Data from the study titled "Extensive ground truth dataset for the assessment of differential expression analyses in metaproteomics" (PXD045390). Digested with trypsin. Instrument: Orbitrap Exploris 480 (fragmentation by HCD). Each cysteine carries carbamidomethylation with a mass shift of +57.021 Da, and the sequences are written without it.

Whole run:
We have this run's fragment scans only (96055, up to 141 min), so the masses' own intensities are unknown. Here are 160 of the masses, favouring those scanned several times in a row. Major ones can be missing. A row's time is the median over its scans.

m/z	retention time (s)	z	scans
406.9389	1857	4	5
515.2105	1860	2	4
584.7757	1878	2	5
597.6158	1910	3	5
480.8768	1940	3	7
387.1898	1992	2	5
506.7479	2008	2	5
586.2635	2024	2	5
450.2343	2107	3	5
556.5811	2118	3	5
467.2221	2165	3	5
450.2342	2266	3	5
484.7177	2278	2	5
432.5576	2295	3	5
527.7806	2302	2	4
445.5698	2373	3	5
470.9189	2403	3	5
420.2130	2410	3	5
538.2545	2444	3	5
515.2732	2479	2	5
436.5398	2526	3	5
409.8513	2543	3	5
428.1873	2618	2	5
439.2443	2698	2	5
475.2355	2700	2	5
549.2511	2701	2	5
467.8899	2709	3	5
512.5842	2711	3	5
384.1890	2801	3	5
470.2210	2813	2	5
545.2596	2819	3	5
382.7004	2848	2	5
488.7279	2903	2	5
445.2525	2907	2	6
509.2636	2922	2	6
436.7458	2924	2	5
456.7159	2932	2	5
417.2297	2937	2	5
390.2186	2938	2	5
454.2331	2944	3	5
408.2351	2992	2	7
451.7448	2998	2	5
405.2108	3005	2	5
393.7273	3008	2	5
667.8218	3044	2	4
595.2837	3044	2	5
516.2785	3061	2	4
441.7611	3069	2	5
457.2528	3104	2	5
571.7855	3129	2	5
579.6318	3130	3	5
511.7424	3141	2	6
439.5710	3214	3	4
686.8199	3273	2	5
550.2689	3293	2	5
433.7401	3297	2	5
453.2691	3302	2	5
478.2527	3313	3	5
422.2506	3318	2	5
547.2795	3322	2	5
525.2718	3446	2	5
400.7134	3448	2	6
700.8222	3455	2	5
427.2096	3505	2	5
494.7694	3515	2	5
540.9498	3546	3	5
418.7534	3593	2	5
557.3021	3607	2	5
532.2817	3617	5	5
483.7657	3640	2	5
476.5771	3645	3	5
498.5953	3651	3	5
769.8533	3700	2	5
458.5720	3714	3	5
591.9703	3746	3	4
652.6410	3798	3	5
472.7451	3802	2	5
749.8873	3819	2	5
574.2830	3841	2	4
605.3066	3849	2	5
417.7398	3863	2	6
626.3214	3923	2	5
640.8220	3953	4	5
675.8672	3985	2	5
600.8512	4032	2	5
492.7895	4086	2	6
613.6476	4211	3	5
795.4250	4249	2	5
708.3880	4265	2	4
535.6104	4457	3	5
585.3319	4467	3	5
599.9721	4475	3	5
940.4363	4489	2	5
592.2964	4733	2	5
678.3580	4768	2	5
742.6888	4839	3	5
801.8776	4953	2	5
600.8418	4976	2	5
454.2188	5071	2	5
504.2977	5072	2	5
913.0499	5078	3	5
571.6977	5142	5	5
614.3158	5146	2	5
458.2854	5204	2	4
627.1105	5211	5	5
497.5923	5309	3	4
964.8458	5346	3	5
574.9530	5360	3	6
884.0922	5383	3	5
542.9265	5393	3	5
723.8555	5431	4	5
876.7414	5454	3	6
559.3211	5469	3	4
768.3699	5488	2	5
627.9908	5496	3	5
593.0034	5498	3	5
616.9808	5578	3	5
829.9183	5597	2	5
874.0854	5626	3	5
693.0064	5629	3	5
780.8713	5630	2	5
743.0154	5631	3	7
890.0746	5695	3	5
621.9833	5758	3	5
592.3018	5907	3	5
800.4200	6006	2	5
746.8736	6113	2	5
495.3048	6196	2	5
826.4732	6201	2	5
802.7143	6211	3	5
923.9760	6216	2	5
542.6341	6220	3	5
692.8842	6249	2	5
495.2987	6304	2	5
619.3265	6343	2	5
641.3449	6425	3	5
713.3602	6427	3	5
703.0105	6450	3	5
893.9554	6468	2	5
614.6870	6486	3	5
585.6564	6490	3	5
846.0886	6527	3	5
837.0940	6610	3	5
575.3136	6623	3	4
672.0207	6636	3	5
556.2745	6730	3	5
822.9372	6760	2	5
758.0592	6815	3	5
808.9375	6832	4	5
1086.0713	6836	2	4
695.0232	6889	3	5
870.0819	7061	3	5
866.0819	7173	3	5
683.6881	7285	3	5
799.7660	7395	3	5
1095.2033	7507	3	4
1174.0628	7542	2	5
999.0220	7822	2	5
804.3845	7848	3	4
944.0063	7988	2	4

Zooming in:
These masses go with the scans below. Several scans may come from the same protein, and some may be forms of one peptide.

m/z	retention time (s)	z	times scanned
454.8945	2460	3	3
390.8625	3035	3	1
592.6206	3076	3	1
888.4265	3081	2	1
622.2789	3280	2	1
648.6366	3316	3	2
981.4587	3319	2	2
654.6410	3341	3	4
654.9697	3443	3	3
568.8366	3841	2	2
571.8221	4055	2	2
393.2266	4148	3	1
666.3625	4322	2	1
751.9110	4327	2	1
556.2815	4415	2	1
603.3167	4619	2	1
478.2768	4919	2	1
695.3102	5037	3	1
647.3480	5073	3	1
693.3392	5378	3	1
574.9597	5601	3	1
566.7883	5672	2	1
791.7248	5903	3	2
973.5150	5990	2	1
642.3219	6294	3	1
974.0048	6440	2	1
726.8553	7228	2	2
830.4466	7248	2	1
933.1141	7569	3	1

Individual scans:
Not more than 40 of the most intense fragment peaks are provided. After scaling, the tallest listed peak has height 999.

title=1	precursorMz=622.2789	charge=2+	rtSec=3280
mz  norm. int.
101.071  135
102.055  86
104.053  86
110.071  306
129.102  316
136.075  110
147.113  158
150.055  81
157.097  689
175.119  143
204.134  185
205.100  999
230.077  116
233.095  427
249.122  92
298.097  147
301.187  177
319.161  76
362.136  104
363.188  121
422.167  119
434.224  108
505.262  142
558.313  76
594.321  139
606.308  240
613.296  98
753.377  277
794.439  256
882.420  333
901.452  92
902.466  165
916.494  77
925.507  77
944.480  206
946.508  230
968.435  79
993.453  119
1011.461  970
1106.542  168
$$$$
Candidates:
1. TMEEFTAASEK (prob. 99%)
Fragment assignments:
102.055 → imm. E
104.053 → imm. M
129.102 → y1-H2O
147.113 → y1
205.100 → a2
233.095 → b2
249.122 → int FT
362.136 → b3
363.188 → y3
434.224 → y4
505.262 → y5
606.308 → y6
753.377 → y7
882.420 → y8
993.453 → y9-H2O
1011.461 → y9

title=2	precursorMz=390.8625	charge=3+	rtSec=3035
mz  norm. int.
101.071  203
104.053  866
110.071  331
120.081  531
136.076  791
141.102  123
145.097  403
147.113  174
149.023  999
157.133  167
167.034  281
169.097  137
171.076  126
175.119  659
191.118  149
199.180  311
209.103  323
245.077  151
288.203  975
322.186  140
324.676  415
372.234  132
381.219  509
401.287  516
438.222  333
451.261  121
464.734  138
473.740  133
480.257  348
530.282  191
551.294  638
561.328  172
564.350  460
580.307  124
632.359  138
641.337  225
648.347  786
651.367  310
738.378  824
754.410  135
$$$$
Candidates:
1. TADELTDHLR (prob. 90%)
Fragment assignments:
110.071 → imm. H
145.097 → a2
175.119 → y1
288.203 → y2
641.337 → y5
754.410 → y6

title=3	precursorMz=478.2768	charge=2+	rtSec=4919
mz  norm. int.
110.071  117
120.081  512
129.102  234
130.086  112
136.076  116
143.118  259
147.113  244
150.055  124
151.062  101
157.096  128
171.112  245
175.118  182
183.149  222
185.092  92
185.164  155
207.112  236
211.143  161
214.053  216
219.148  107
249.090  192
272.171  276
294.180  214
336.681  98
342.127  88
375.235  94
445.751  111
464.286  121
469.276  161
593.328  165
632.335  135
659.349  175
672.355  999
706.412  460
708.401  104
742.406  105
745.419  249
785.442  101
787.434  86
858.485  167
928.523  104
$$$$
Candidates:
1. GLIPDELAK (prob. 60%)
Fragment assignments:
129.102 → y1-H2O
130.086 → y1-NH3
143.118 → a2
147.113 → y1
171.112 → b2
336.681 → y6(2+)
342.127 → int PDE
672.355 → y6
785.442 → y7

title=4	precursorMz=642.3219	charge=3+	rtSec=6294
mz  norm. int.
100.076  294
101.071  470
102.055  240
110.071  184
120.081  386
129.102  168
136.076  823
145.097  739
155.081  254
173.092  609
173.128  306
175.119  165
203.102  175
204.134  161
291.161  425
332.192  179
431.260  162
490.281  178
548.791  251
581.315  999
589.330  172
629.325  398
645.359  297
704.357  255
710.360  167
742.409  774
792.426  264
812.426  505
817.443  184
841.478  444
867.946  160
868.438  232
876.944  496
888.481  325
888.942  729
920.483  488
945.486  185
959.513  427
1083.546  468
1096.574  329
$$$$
Candidates:
1. ATEDDALLHAAIDEAITR (prob. 99%)
Fragment assignments:
102.055 → imm. E
110.071 → imm. H
145.097 → a2
155.081 → b2-H2O
173.092 → b2
175.119 → y1
548.791 → y10(2+)
589.330 → y5
704.357 → y6
812.426 → y15(2+)
817.443 → y7
876.944 → y16(2+)
888.481 → y8
959.513 → y9
1096.574 → y10
Probable co-eluting peptide: KSVAENIVYGAFDVVQGK (3+), giving y2 204.134, y3 332.192, y4 431.260, b6 629.325, y6 645.359, b7 742.409, y7 792.426, b8 841.478, y9 920.483, y10 1083.546

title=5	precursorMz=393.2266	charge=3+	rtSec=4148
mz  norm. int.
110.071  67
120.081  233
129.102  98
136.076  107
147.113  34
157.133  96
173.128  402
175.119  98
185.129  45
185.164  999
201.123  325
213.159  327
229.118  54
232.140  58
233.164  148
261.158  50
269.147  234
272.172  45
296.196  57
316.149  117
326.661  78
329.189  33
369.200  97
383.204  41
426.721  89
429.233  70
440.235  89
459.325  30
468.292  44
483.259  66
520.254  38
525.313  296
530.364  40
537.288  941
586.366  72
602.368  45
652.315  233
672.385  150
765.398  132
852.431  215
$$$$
Candidates:
1. LVLSLDPAHGR (prob. 99%)
Fragment assignments:
110.071 → imm. H
173.128 → int LS-CO
175.119 → y1
185.164 → a2
201.123 → int LS
213.159 → b2
229.118 → int LD
232.140 → y2
269.147 → y5(2+)
316.149 → int SLD
326.661 → y6(2+)
369.200 → y3
383.204 → y7(2+)
426.721 → y8(2+)
429.233 → int LSLD
440.235 → y4
483.259 → y9(2+)
537.288 → y5
652.315 → y6
765.398 → y7
852.431 → y8

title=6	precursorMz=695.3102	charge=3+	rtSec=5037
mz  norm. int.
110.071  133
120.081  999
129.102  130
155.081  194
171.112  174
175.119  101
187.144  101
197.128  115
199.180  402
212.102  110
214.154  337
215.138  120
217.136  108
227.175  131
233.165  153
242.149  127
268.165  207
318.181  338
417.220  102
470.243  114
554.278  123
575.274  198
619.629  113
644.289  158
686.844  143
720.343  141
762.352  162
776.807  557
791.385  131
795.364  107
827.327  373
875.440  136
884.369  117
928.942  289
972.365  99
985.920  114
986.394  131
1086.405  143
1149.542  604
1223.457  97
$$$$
Candidates:
1. LGFITPMTHNFCESCNR (prob. 99%)
Fragment assignments:
110.071 → imm. H
120.081 → imm. F
171.112 → b2
175.119 → y1
318.181 → b3
776.807 → y12(2+)
827.327 → y13(2+)
972.365 → y7
985.920 → y16(2+)
1086.405 → y8
1223.457 → y9

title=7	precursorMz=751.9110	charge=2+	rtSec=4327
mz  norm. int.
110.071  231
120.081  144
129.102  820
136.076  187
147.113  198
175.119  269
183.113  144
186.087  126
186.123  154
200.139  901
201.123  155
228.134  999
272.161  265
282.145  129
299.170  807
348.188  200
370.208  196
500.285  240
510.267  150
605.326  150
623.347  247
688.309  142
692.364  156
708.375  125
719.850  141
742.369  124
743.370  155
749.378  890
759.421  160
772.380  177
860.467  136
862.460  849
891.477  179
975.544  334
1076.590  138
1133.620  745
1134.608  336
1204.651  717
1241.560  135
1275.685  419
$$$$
Candidates:
1. NLAAGTIIGSGTVSNK (prob. 99%)
Fragment assignments:
129.102 → y1-H2O
147.113 → y1
183.113 → int TV-H2O
200.139 → a2
201.123 → int TV
228.134 → b2
272.161 → int GTI
282.145 → b3-NH3
299.170 → b3
348.188 → y3
370.208 → b4
510.267 → b6-H2O
605.326 → y6
623.347 → b7-H2O
692.364 → y7
749.378 → y8
862.460 → y9
975.544 → y10
1076.590 → y11
1133.620 → y12
1204.651 → y13
1275.685 → y14

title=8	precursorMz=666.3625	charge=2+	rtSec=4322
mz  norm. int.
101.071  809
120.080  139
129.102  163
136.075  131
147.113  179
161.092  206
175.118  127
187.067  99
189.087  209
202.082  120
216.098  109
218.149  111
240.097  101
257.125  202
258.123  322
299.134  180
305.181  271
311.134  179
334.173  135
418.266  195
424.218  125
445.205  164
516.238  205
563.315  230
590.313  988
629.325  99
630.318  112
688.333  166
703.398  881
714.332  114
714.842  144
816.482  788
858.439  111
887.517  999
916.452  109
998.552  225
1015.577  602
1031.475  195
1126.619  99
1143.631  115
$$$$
Candidates:
1. TSQQALLGDISAK (prob. 99%)
Fragment assignments:
101.071 → imm. Q
129.102 → y1-H2O
147.113 → y1
161.092 → a2
189.087 → b2
216.098 → int SQ
218.149 → y2
257.125 → int QQ
299.134 → b3-H2O
305.181 → y3
418.266 → y4
445.205 → b4
516.238 → b5
563.315 → y11-H2O(2+)
590.313 → y6
629.325 → b6
703.398 → y7
816.482 → y8
887.517 → y9
998.552 → y10-NH3
1015.577 → y10
1126.619 → y11-NH3
1143.631 → y11

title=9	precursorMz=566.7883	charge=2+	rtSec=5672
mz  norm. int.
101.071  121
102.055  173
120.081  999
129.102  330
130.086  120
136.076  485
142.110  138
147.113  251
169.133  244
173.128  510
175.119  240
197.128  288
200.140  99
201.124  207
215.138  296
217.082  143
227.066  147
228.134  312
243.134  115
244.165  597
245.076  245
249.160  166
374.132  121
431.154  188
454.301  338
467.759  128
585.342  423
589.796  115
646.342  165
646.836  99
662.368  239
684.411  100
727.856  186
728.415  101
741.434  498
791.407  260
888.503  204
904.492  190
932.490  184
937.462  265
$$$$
Candidates:
1. EDFGVMPLPK (prob. 99%)
Fragment assignments:
102.055 → a1
120.081 → imm. F
129.102 → y1-H2O
130.086 → y1-NH3
147.113 → y1
217.082 → a2
227.066 → b2-H2O
244.165 → y2
245.076 → b2
374.132 → b3-H2O
431.154 → b4-H2O
454.301 → y4
585.342 → y5
684.411 → y6
741.434 → y7
888.503 → y8

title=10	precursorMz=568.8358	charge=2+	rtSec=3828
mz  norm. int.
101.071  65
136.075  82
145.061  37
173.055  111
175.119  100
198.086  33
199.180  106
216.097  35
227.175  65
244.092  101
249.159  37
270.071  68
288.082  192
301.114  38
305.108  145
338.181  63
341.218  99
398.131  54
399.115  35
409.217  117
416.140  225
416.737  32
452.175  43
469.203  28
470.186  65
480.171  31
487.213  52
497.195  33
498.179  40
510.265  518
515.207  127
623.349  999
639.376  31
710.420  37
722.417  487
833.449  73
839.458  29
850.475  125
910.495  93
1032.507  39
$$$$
Candidates:
1. LLAEAGVAAPPK (prob. 90%)
Fragment assignments:
199.180 → a2
227.175 → b2
341.218 → y3
639.376 → y7
710.420 → y8
839.458 → y9
910.495 → y10
Probable co-eluting peptide: DGDQVITAYR (2+), giving b2 173.055, y1 175.119, b3 288.082, y2 338.181, y3 409.217, b4 416.140, y4 510.265, b5 515.207, y5 623.349, y6 722.417, y7 850.475

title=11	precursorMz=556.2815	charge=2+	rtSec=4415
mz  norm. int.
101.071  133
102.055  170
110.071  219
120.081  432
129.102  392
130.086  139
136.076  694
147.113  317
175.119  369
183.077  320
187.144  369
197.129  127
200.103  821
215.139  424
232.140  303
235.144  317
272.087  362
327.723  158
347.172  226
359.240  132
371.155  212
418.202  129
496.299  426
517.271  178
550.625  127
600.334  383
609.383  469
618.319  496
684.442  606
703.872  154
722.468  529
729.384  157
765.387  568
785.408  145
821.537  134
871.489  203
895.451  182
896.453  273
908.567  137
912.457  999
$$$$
Candidates:
1. AQFFTVADGR (prob. 99%)
Fragment assignments:
101.071 → imm. Q
120.081 → imm. F
175.119 → y1
183.077 → b2-NH3
200.103 → b2
232.140 → y2
347.172 → b3
418.202 → y4
517.271 → y5
618.319 → y6
765.387 → b7
912.457 → y8
Probable co-eluting peptide: DSSVLLHLAR (2+), giving y3 359.240, y4 496.299, y5 609.383, y6 722.468, y7 821.537, y8 908.567

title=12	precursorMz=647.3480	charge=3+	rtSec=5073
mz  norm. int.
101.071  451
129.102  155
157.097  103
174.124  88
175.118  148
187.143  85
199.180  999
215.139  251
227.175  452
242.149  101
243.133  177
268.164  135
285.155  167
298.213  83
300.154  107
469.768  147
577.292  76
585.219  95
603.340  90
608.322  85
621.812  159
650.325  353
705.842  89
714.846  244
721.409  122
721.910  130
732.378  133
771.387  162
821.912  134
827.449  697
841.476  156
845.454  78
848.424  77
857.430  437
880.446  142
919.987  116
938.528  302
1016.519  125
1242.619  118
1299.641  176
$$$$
Candidates:
1. LIATLEGPEGNIEWNKR (prob. 65%)
2. LIATLEGPEGNLEWNKR (prob. 30%)
I/L variants: identical fragment masses.
Fragment assignments (best match):
175.118 → y1
187.143 → int TL-CO
199.180 → a2
215.139 → int TL
227.175 → b2
243.133 → int LE
285.155 → int GNI
298.213 → b3
300.154 → int LEG
603.340 → y4
621.812 → y10(2+)
650.325 → y11(2+)
705.842 → y12-H2O(2+)
714.846 → y12(2+)
732.378 → y5
771.387 → y13(2+)
821.912 → y14(2+)
827.449 → y6-H2O
845.454 → y6
848.424 → y15-H2O(2+)
857.430 → y15(2+)
1016.519 → y8
1242.619 → y10
1299.641 → y11

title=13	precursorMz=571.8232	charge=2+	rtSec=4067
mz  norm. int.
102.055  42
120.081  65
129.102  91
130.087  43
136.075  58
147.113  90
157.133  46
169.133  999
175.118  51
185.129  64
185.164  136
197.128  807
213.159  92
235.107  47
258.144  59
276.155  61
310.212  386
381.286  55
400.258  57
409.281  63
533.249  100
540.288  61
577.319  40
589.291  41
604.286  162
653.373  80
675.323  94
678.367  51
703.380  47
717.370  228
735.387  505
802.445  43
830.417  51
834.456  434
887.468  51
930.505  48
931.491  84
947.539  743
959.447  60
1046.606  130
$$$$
Candidates:
1. LVEVITSPER (prob. 90%)
Fragment assignments:
102.055 → imm. E
175.118 → y1
185.164 → a2
213.159 → b2
589.291 → y5
930.505 → y8
Probable co-eluting peptide: VGTGIIAGGPM(ox)R (2+), giving b3 258.144, y5 533.249, y6 604.286, y7 717.370

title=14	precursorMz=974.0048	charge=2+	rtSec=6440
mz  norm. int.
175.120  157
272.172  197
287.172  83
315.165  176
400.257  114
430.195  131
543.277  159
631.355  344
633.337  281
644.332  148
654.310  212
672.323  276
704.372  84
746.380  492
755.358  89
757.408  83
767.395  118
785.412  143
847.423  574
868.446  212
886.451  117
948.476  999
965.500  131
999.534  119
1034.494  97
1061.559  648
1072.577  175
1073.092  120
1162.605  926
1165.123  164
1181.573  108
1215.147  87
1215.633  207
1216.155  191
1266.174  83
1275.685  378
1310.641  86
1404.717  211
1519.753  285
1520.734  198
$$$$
Candidates:
1. IGSGLDELTLTTN(deam)GSQLAR (prob. 98%)
Fragment assignments:
175.120 → y1
287.172 → a4
315.165 → b4
543.277 → b6
631.355 → y6
654.310 → b7-H2O
672.323 → b7
746.380 → y7
757.408 → a8
767.395 → b8-H2O
785.412 → b8
847.423 → y8
868.446 → b9-H2O
886.451 → b9
948.476 → y9
965.500 → precursor-NH3(2+)
999.534 → b10
1061.559 → y10
1162.605 → y11
1275.685 → y12
1404.717 → y13
1519.753 → y14

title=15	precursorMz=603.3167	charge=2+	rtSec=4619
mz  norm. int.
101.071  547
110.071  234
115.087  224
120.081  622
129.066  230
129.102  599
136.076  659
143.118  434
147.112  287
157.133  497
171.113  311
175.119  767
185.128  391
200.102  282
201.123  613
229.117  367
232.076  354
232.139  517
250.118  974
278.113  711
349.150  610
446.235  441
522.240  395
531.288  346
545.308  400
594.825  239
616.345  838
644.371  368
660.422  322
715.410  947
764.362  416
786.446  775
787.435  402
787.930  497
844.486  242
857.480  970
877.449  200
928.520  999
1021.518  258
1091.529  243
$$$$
Candidates:
1. NYAAAALALDGR (prob. 99%)
Fragment assignments:
136.076 → imm. Y
157.133 → int AL-CO
175.119 → y1
185.128 → int AL
201.123 → int LD-CO
229.117 → int LD
232.139 → y2
250.118 → a2
278.113 → b2
349.150 → b3
531.288 → y5
644.371 → y6
715.410 → y7
786.446 → y8
857.480 → y9
928.520 → y10

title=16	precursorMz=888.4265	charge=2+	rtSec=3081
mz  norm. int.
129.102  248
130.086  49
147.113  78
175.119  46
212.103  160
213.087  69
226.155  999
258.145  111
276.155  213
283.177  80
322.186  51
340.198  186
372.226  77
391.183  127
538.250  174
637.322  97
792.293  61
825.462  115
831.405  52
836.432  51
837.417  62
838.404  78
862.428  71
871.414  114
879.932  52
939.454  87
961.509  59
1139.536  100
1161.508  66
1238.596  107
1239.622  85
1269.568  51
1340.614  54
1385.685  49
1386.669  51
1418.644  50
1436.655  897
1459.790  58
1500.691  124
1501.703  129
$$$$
Candidates:
1. GGPKPAEAETNSVFDEK (prob. 99%)
Fragment assignments:
129.102 → y1-H2O
130.086 → y1-NH3
147.113 → y1
212.103 → b3
226.155 → int PK
258.145 → y2-H2O
276.155 → y2
283.177 → int GPK
322.186 → b4-H2O
340.198 → b4
391.183 → y3
538.250 → y4
831.405 → y15(2+)
837.417 → b9
838.404 → y7
939.454 → y8
1139.536 → b12
1238.596 → b13
1385.685 → b14
1418.644 → y13-H2O
1436.655 → y13
1500.691 → b15
1501.703 → b15 13C

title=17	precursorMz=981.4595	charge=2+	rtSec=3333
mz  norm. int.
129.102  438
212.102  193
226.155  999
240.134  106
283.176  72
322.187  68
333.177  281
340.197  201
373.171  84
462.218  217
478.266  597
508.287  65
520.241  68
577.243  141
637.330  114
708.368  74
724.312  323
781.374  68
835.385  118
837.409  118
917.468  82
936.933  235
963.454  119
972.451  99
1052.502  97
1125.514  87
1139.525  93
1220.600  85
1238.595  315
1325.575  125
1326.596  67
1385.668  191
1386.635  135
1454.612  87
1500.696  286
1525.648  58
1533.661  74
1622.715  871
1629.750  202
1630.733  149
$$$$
Relative to scan 16, this peptide measures about 186.07 Da heavier. Recurring here: that scan's b3, b4, b9, b12, b13, b14 and b15. Shifted by that mass: scan 16's y1 to 333.177 (y3 here), y2 to 462.218 (y4 here), y3 to 577.243 (y5 here), y4 to 724.312 (y6 here), y8 to 1125.514 (y10 here).
Candidates:
1. GGPKPAEAETNSVFDEKDA (prob. 99%)
Fragment assignments:
212.102 → b3
226.155 → int PK
283.176 → int GPK
322.187 → b4-H2O
333.177 → y3
340.197 → b4
373.171 → int DEK
462.218 → y4
508.287 → b6
520.241 → int FDEK
577.243 → y5
637.330 → b7
708.368 → b8
724.312 → y6
837.409 → b9
936.933 → b18(2+)
972.451 → precursor-H2O(2+)
1052.502 → b11
1125.514 → y10
1139.525 → b12
1220.600 → b13-H2O
1238.595 → b13
1325.575 → y12
1385.668 → b14
1454.612 → y13
1500.696 → b15
1525.648 → y14
1622.715 → y15
1629.750 → b16

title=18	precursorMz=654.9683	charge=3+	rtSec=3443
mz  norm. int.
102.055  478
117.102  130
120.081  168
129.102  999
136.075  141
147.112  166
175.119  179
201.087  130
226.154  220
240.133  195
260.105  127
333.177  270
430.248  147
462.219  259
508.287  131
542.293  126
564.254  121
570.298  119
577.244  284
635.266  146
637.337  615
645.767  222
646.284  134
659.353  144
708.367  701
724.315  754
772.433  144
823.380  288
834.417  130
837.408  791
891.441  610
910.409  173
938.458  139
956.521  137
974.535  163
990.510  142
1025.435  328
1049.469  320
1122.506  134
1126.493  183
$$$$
Against scan 17, this peptide measures about 0.98 Da heavier. The peaks in common include scan 17's b6, b8, b9, y3, y4, y5 and y6. Shifted by that mass: that scan's y10 to 1126.493.
Candidates:
1. GGPKPAEAETN(deam)SVFDEKDA (prob. 99%)
Fragment assignments:
102.055 → imm. E
120.081 → imm. F
201.087 → int AE
226.154 → int PK
333.177 → y3
462.219 → y4
508.287 → b6
577.244 → y5
708.367 → b8
724.315 → y6
823.380 → y7
837.408 → b9
910.409 → y8
938.458 → b10
1025.435 → y9
1122.506 → b12-H2O
1126.493 → y10

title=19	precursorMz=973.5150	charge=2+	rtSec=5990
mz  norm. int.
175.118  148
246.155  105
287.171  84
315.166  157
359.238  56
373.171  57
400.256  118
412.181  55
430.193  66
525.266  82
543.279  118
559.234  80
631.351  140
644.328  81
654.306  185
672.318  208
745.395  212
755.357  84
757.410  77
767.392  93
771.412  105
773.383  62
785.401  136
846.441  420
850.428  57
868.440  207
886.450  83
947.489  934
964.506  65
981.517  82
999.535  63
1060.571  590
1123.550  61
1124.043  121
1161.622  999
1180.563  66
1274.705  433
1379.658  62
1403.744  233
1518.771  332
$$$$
Against scan 14, the neutral mass is about 0.98 Da lighter. Recurring here: that scan's b4, b6, b7, b8, b9, b10, y1 and y6. Moved by the same mass: scan 14's y7 to 745.395, y8 to 846.441, y9 to 947.489, y10 to 1060.571, y11 to 1161.622.
Candidates:
1. IGSGLDELTLTTNGSQLAR (prob. 99%)
Fragment assignments:
175.118 → y1
246.155 → y2
287.171 → a4
315.166 → b4
359.238 → y3
373.171 → int SGLD
525.266 → b6-H2O
543.279 → b6
631.351 → y6
644.328 → a7
654.306 → b7-H2O
672.318 → b7
745.395 → y7
757.410 → a8
767.392 → b8-H2O
785.401 → b8
846.441 → y8
868.440 → b9-H2O
886.450 → b9
947.489 → y9
964.506 → precursor-H2O(2+)
981.517 → b10-H2O
999.535 → b10
1060.571 → y10
1161.622 → y11
1274.705 → y12
1403.744 → y13
1518.771 → y14

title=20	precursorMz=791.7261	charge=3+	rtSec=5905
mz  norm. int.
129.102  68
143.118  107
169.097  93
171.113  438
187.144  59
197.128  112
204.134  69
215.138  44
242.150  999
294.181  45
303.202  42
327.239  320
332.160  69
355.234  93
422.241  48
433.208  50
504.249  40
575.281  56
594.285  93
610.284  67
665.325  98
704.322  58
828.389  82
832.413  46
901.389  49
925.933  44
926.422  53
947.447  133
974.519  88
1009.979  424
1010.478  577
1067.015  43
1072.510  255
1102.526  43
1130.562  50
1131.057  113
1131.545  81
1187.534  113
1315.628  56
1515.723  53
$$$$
Candidates:
1. IGALPAYTAAEKDPFYAGDQFK (prob. 99%)
Fragment assignments:
129.102 → y1-H2O
143.118 → a2
169.097 → int PA
171.113 → b2
242.150 → b3
294.181 → y2
327.239 → a4
332.160 → int PAY
355.234 → b4
422.241 → y3
433.208 → int PAYT
575.281 → int PAYTAA
594.285 → y5
665.325 → y6
828.389 → y7
925.933 → y16(2+)
1009.979 → y18(2+)
1010.478 → y18(2+) 13C
1072.510 → y9
1187.534 → y10
1315.628 → y11
1515.723 → y13

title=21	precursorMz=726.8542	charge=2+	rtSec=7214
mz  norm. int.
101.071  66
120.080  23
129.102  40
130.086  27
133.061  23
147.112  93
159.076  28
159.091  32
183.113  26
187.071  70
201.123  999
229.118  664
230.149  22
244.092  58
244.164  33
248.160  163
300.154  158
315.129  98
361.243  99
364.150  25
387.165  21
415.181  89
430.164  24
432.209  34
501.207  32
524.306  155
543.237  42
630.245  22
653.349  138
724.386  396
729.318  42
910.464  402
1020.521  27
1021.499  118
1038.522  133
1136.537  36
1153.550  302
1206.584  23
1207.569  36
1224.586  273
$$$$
Candidates:
1. DLADQWAEYLTK (prob. 99%)
Fragment assignments:
101.071 → imm. Q
129.102 → y1-H2O
130.086 → y1-NH3
147.112 → y1
159.076 → int AD-CO
159.091 → imm. W
187.071 → int AD
201.123 → a2
229.118 → b2
230.149 → y2-H2O
244.092 → int DQ
248.160 → y2
300.154 → b3
315.129 → int ADQ
361.243 → y3
364.150 → int AEY
387.165 → int WAE
415.181 → b4
501.207 → int ADQW
524.306 → y4
543.237 → b5
653.349 → y5
724.386 → y6
729.318 → b6
910.464 → y7
1020.521 → y8-H2O
1021.499 → y8-NH3
1038.522 → y8
1153.550 → y9
1206.584 → y10-H2O
1207.569 → y10-NH3
1224.586 → y10

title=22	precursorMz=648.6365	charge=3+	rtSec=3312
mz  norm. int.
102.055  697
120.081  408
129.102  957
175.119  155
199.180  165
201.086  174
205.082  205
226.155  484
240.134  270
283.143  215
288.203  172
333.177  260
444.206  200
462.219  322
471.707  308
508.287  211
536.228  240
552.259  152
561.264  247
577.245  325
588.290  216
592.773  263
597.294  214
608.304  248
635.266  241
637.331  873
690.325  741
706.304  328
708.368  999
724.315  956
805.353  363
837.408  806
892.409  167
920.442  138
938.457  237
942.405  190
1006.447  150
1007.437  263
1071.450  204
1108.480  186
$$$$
Compared with scan 17, the neutral mass is about 18.02 Da lighter. Shared peaks include scan 17's b6, b7, b8, b9, y3, y4, y5 and y6.
Candidates:
1. GGPKPAEAETNS(-h2o)VFDEKDA (prob. 85%)
Fragment assignments:
102.055 → imm. E
120.081 → imm. F
201.086 → int AE
205.082 → y2
226.155 → int PK
333.177 → y3
444.206 → y4-H2O
462.219 → y4
508.287 → b6
552.259 → b12-H2O(2+)
561.264 → b12(2+)
577.245 → y5
637.331 → b7
706.304 → y6-H2O
708.368 → b8
724.315 → y6
837.408 → b9
892.409 → y8
920.442 → b10-H2O
938.457 → b10
1006.447 → y9

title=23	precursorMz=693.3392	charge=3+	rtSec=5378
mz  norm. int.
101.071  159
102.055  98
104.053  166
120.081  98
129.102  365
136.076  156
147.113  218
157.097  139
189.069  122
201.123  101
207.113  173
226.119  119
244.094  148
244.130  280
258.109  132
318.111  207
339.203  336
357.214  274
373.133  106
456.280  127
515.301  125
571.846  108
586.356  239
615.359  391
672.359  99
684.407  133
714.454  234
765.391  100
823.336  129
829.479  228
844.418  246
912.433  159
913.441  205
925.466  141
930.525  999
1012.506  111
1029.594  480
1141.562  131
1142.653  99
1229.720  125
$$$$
Candidates:
1. AYQWADGSAYVNHVELVR (prob. 60%)
Fragment assignments:
101.071 → imm. Q
102.055 → imm. E
136.076 → imm. Y
207.113 → a2
672.359 → y12(2+)
765.391 → y14(2+)
913.441 → y16-H2O(2+)

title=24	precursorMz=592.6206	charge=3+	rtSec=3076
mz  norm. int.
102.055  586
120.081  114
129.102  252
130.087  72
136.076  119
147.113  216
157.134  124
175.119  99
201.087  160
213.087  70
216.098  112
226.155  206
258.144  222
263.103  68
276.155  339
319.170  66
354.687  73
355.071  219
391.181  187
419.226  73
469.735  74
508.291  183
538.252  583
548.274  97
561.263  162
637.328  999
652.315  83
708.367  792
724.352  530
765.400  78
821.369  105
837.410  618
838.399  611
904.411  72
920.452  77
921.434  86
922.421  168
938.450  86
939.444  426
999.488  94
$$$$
The same neutral mass as scan 16, at another charge and at about the same time. Recurring here: scan 16's b9, y1, y2, y3, y4, y7 and y8.
Candidates:
1. GGPKPAEAETNSVFDEK (prob. 99%)
Fragment assignments:
102.055 → imm. E
120.081 → imm. F
129.102 → y1-H2O
130.087 → y1-NH3
147.113 → y1
201.087 → int AE
216.098 → int TN
226.155 → int PK
258.144 → y2-H2O
263.103 → int FD
276.155 → y2
319.170 → b7(2+)
354.687 → b8(2+)
391.181 → y3
469.735 → b10(2+)
508.291 → b6
538.252 → y4
561.263 → b12-H2O(2+)
637.328 → b7
708.367 → b8
724.352 → y6
821.369 → y7-NH3
837.410 → b9
838.399 → y7
920.452 → b10-H2O
921.434 → b10-NH3
922.421 → y8-NH3
938.450 → b10
939.444 → y8

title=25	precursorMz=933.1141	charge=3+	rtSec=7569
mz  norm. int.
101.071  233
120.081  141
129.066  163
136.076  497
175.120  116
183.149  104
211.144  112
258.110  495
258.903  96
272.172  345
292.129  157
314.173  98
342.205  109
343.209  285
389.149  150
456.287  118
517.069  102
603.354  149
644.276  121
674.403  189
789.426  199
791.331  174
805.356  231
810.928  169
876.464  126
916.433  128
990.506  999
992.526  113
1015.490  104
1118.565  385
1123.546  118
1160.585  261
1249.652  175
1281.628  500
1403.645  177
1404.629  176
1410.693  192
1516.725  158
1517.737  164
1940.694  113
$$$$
Candidates:
1. GAEMPASFWTDPLIYQGGSDAFLAPR (prob. 99%)
Fragment assignments:
101.071 → a2
120.081 → imm. F
129.066 → b2
136.076 → imm. Y
175.120 → y1
183.149 → int PL-CO
211.144 → int PL
258.110 → b3
272.172 → y2
292.129 → int YQ
343.209 → y3
389.149 → b4
456.287 → y4
603.354 → y5
644.276 → b7
674.403 → y6
789.426 → y7
791.331 → b8
876.464 → y8
990.506 → y10
1118.565 → y11
1281.628 → y12
1403.645 → b13
1516.725 → b14
1517.737 → b14 13C

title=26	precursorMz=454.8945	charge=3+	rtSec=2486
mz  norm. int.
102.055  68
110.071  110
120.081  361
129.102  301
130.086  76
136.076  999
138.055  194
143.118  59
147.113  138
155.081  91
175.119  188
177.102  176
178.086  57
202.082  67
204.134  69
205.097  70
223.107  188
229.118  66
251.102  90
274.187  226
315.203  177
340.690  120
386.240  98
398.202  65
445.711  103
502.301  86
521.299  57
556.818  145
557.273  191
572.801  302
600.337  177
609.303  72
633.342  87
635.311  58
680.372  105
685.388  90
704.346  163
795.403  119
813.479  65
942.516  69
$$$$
Candidates: unassigned

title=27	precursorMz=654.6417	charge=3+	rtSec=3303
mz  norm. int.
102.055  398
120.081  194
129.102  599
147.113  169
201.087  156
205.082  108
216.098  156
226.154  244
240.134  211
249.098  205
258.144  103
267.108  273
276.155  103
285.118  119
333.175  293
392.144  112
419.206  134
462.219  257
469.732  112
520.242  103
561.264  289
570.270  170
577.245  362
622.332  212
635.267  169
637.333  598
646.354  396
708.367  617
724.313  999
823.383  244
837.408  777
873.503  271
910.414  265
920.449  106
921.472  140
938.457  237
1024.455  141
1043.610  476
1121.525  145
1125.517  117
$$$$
The same neutral mass as scan 17, in a different charge state and at about the same time. Recurring here: scan 17's b7, b8, b9, y3, y4, y5 and y6.
Candidates:
1. GGPKPAEAETNSVFDEKDA (prob. 99%)
Fragment assignments:
102.055 → imm. E
120.081 → imm. F
201.087 → int AE
205.082 → y2
216.098 → int TN
226.154 → int PK
240.134 → int EK-H2O
258.144 → int EK
333.175 → y3
392.144 → int FDE
419.206 → b9(2+)
462.219 → y4
469.732 → b10(2+)
520.242 → int FDEK
561.264 → b12-H2O(2+)
570.270 → b12(2+)
577.245 → y5
637.333 → b7
708.367 → b8
724.313 → y6
823.383 → y7
837.408 → b9
910.414 → y8
920.449 → b10-H2O
938.457 → b10
1024.455 → y9
1121.525 → b12-H2O

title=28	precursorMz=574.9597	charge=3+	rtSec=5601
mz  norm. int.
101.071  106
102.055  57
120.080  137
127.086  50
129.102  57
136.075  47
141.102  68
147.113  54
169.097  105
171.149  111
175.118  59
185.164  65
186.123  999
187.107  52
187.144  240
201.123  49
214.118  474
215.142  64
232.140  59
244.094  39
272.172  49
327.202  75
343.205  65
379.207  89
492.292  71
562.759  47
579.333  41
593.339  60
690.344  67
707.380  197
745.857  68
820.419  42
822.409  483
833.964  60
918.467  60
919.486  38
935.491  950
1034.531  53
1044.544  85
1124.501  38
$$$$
Candidates:
1. TLQAALDDWEHVAPR at M+1 (prob. 80%)
Fragment assignments:
101.071 → imm. Q
102.055 → imm. E
175.118 → y1
187.144 → a2
215.142 → b2
272.172 → y2
343.205 → y3
562.759 → y9(2+)
579.333 → y5
690.344 → b12(2+)
745.857 → y13-NH3(2+)
1124.501 → y9

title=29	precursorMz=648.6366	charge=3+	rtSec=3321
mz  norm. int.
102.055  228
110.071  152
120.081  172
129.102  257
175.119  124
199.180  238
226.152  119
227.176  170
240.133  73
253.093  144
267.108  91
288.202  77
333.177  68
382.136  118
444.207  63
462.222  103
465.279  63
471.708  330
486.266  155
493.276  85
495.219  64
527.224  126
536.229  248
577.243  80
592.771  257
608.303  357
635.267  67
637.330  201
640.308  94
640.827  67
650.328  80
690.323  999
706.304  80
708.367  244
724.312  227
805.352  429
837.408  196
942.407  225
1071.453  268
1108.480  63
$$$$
Candidates:
1. GGPKPAEAET(-h2o)NSVFDEKDA (prob. 25%)
2. GGPKPAEAETNS(-h2o)VFDEKDA (prob. 15%)
The fragments leave the site open.
Fragment assignments (best match):
102.055 → imm. E
120.081 → imm. F
333.177 → y3
444.207 → y4-H2O
462.222 → y4
577.243 → y5
637.330 → b7
706.304 → y6-H2O
708.367 → b8
724.312 → y6
837.408 → b9

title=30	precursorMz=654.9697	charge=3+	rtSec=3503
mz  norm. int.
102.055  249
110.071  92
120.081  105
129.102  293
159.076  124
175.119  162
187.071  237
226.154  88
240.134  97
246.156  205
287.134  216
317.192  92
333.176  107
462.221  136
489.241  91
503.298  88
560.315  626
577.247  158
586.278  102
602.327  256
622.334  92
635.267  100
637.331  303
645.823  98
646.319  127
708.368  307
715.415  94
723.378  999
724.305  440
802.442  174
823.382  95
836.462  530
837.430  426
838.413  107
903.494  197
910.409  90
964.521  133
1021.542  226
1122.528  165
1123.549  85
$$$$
Same precursor as scan 18. Recurring here: that scan's b8, y3, y4, y5, y7 and y8.
Candidates:
1. GGPKPAEAETN(deam)SVFDEKDA (prob. 80%)
2. GGPKPAEAETNSVFDEKDA at M+1 (prob. 10%)
A deamidated peptide is hard to tell from a heavier isotope of the unmodified one.
Fragment assignments (best match):
102.055 → imm. E
120.081 → imm. F
187.071 → y2-H2O
333.176 → y3
462.221 → y4
577.247 → y5
637.331 → b7
708.368 → b8
823.382 → y7
910.409 → y8

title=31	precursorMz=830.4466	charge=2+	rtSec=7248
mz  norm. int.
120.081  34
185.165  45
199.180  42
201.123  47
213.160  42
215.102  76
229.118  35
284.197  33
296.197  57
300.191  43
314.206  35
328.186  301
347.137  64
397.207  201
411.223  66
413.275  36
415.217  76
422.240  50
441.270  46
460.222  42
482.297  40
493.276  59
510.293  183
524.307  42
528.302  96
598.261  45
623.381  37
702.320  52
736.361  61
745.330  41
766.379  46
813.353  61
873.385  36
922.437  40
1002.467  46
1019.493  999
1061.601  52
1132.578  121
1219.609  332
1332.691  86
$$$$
Candidates:
1. VDIISLPWNEAFQK (prob. 90%)
Fragment assignments:
120.081 → imm. F
201.123 → int IS
215.102 → b2
229.118 → int DI
296.197 → int IIS-H2O
300.191 → a3
314.206 → int IIS
328.186 → b3
413.275 → a4
422.240 → y3
441.270 → b4
493.276 → y4
510.293 → b5-H2O
528.302 → b5
598.261 → int PWNEA
623.381 → b6-H2O
736.361 → y6
745.330 → int PWNEAF
922.437 → y7
1002.467 → y8-NH3
1019.493 → y8
1132.578 → y9
1219.609 → y10
1332.691 → y11

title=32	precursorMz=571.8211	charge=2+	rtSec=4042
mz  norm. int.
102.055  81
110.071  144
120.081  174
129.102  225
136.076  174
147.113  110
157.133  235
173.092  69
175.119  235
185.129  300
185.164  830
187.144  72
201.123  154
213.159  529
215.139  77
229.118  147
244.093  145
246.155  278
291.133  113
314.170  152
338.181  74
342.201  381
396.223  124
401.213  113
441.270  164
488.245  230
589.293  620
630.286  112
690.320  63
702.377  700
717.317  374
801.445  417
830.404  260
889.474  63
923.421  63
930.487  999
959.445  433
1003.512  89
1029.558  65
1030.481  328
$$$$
The same precursor as scan 13 and at about the same time. Recurring here: that scan's b2, y1, y5 and y8.
Candidates:
1. LVEVITSPER (prob. 99%)
Fragment assignments:
102.055 → imm. E
175.119 → y1
185.164 → a2
187.144 → int IT-CO
201.123 → int VE-CO
213.159 → b2
215.139 → int IT
229.118 → int VE
342.201 → b3
401.213 → y3
441.270 → b4
488.245 → y4
589.293 → y5
702.377 → y6
801.445 → y7
930.487 → y8
1029.558 → y9
Probable co-eluting peptide: IAELSYEYR (2+), giving b2 185.129, b3 314.170, y2 338.181, y4 630.286, y5 717.317, y6 830.404, y7 959.445, y8 1030.481

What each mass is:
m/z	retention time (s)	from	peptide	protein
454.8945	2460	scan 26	no label	-
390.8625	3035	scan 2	TADELTDHLR	recF
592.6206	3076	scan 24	GGPKPAEAETNSVFDEK	grpE
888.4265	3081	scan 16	GGPKPAEAETNSVFDEK	grpE
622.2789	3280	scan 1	TMEEFTAASEK	Substrate-binding component of ABC transporter (Q1M622)
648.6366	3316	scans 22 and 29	GGPKPAEAETNS(-h2o)VFDEKDA	grpE
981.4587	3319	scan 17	GGPKPAEAETNSVFDEKDA	grpE
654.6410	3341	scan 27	GGPKPAEAETNSVFDEKDA	grpE
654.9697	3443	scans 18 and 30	GGPKPAEAETN(deam)SVFDEKDA	grpE
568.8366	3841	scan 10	LLAEAGVAAPPK	Substrate-binding component of ABC transporter (Q1M622)
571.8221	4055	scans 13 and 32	LVEVITSPER	Substrate-binding component of ABC transporter (Q1M622)
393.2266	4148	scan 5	LVLSLDPAHGR	recF
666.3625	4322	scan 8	TSQQALLGDISAK	Substrate-binding component of ABC transporter (Q1M622)
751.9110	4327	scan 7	NLAAGTIIGSGTVSNK	Hydrolase (Q1MI51)
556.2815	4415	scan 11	AQFFTVADGR	recF
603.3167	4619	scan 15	NYAAAALALDGR	recF
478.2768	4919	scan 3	GLIPDELAK (uncertain)	Hydrolase (Q1MI51), if the peptide is right
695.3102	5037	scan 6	LGFITPMTHNFCESCNR	moaA
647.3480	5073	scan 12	LIATLEGPEGNIEWNKR (I or L uncertain)	Substrate-binding component of ABC transporter (Q1M622)
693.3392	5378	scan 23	AYQWADGSAYVNHVELVR (uncertain)	Hydrolase (Q1MI51), if the peptide is right
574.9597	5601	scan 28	TLQAALDDWEHVAPR at M+1 (uncertain)	Hydrolase (Q1MI51), if the peptide is right
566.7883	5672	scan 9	EDFGVMPLPK	Substrate-binding component of ABC transporter (Q1M622)
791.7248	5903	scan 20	IGALPAYTAAEKDPFYAGDQFK	Substrate-binding component of ABC transporter (Q1M622)
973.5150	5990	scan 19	IGSGLDELTLTTNGSQLAR	moaA
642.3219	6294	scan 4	ATEDDALLHAAIDEAITR	moaA
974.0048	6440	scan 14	IGSGLDELTLTTN(deam)GSQLAR	moaA
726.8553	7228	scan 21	DLADQWAEYLTK	Substrate-binding component of ABC transporter (Q1M622)
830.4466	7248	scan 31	VDIISLPWNEAFQK	Substrate-binding component of ABC transporter (Q1M622)
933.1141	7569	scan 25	GAEMPASFWTDPLIYQGGSDAFLAPR	Hydrolase (Q1MI51)

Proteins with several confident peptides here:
- Scans 1, 8, 9, 10, 12, 13, 20, 21, 31 and 32: 9 peptides of Substrate-binding component of ABC transporter (pRL110364, Q1M622, Rhizobium johnstonii). These scans cover residues 26-35, 55-68, 147-169, 275-284, 314-352 and 386-410 of its 419 residues.
- Scans 2, 5, 11 and 15: 4 peptides of DNA replication and repair protein RecF (recF, Q1MN15, Rhizobium johnstonii). These scans cover residues 17-28, 112-121, 147-157 and 362-371 of its 374 residues.
- Scans 4, 6, 14 and 19: 3 peptides of GTP 3',8-cyclase (moaA, Q1MFS3, Rhizobium johnstonii). These scans cover residues 85-103, 241-257 and 284-301 of its 328 residues.
- Scans 7 and 25: 2 peptides of Hydrolase (RL1865, Q1MI51, Rhizobium johnstonii). These scans cover residues 99-124 and 253-268 of its 341 residues. Scans 3, 23 and 28 may belong here too.
- Scans 16, 17, 18, 22, 24, 27 and 30: 2 peptides of Protein GrpE (grpE, Q1MMC9, Rhizobium johnstonii). These scans cover residues 192-210 of its 210 residues. Scan 29 may belong here too.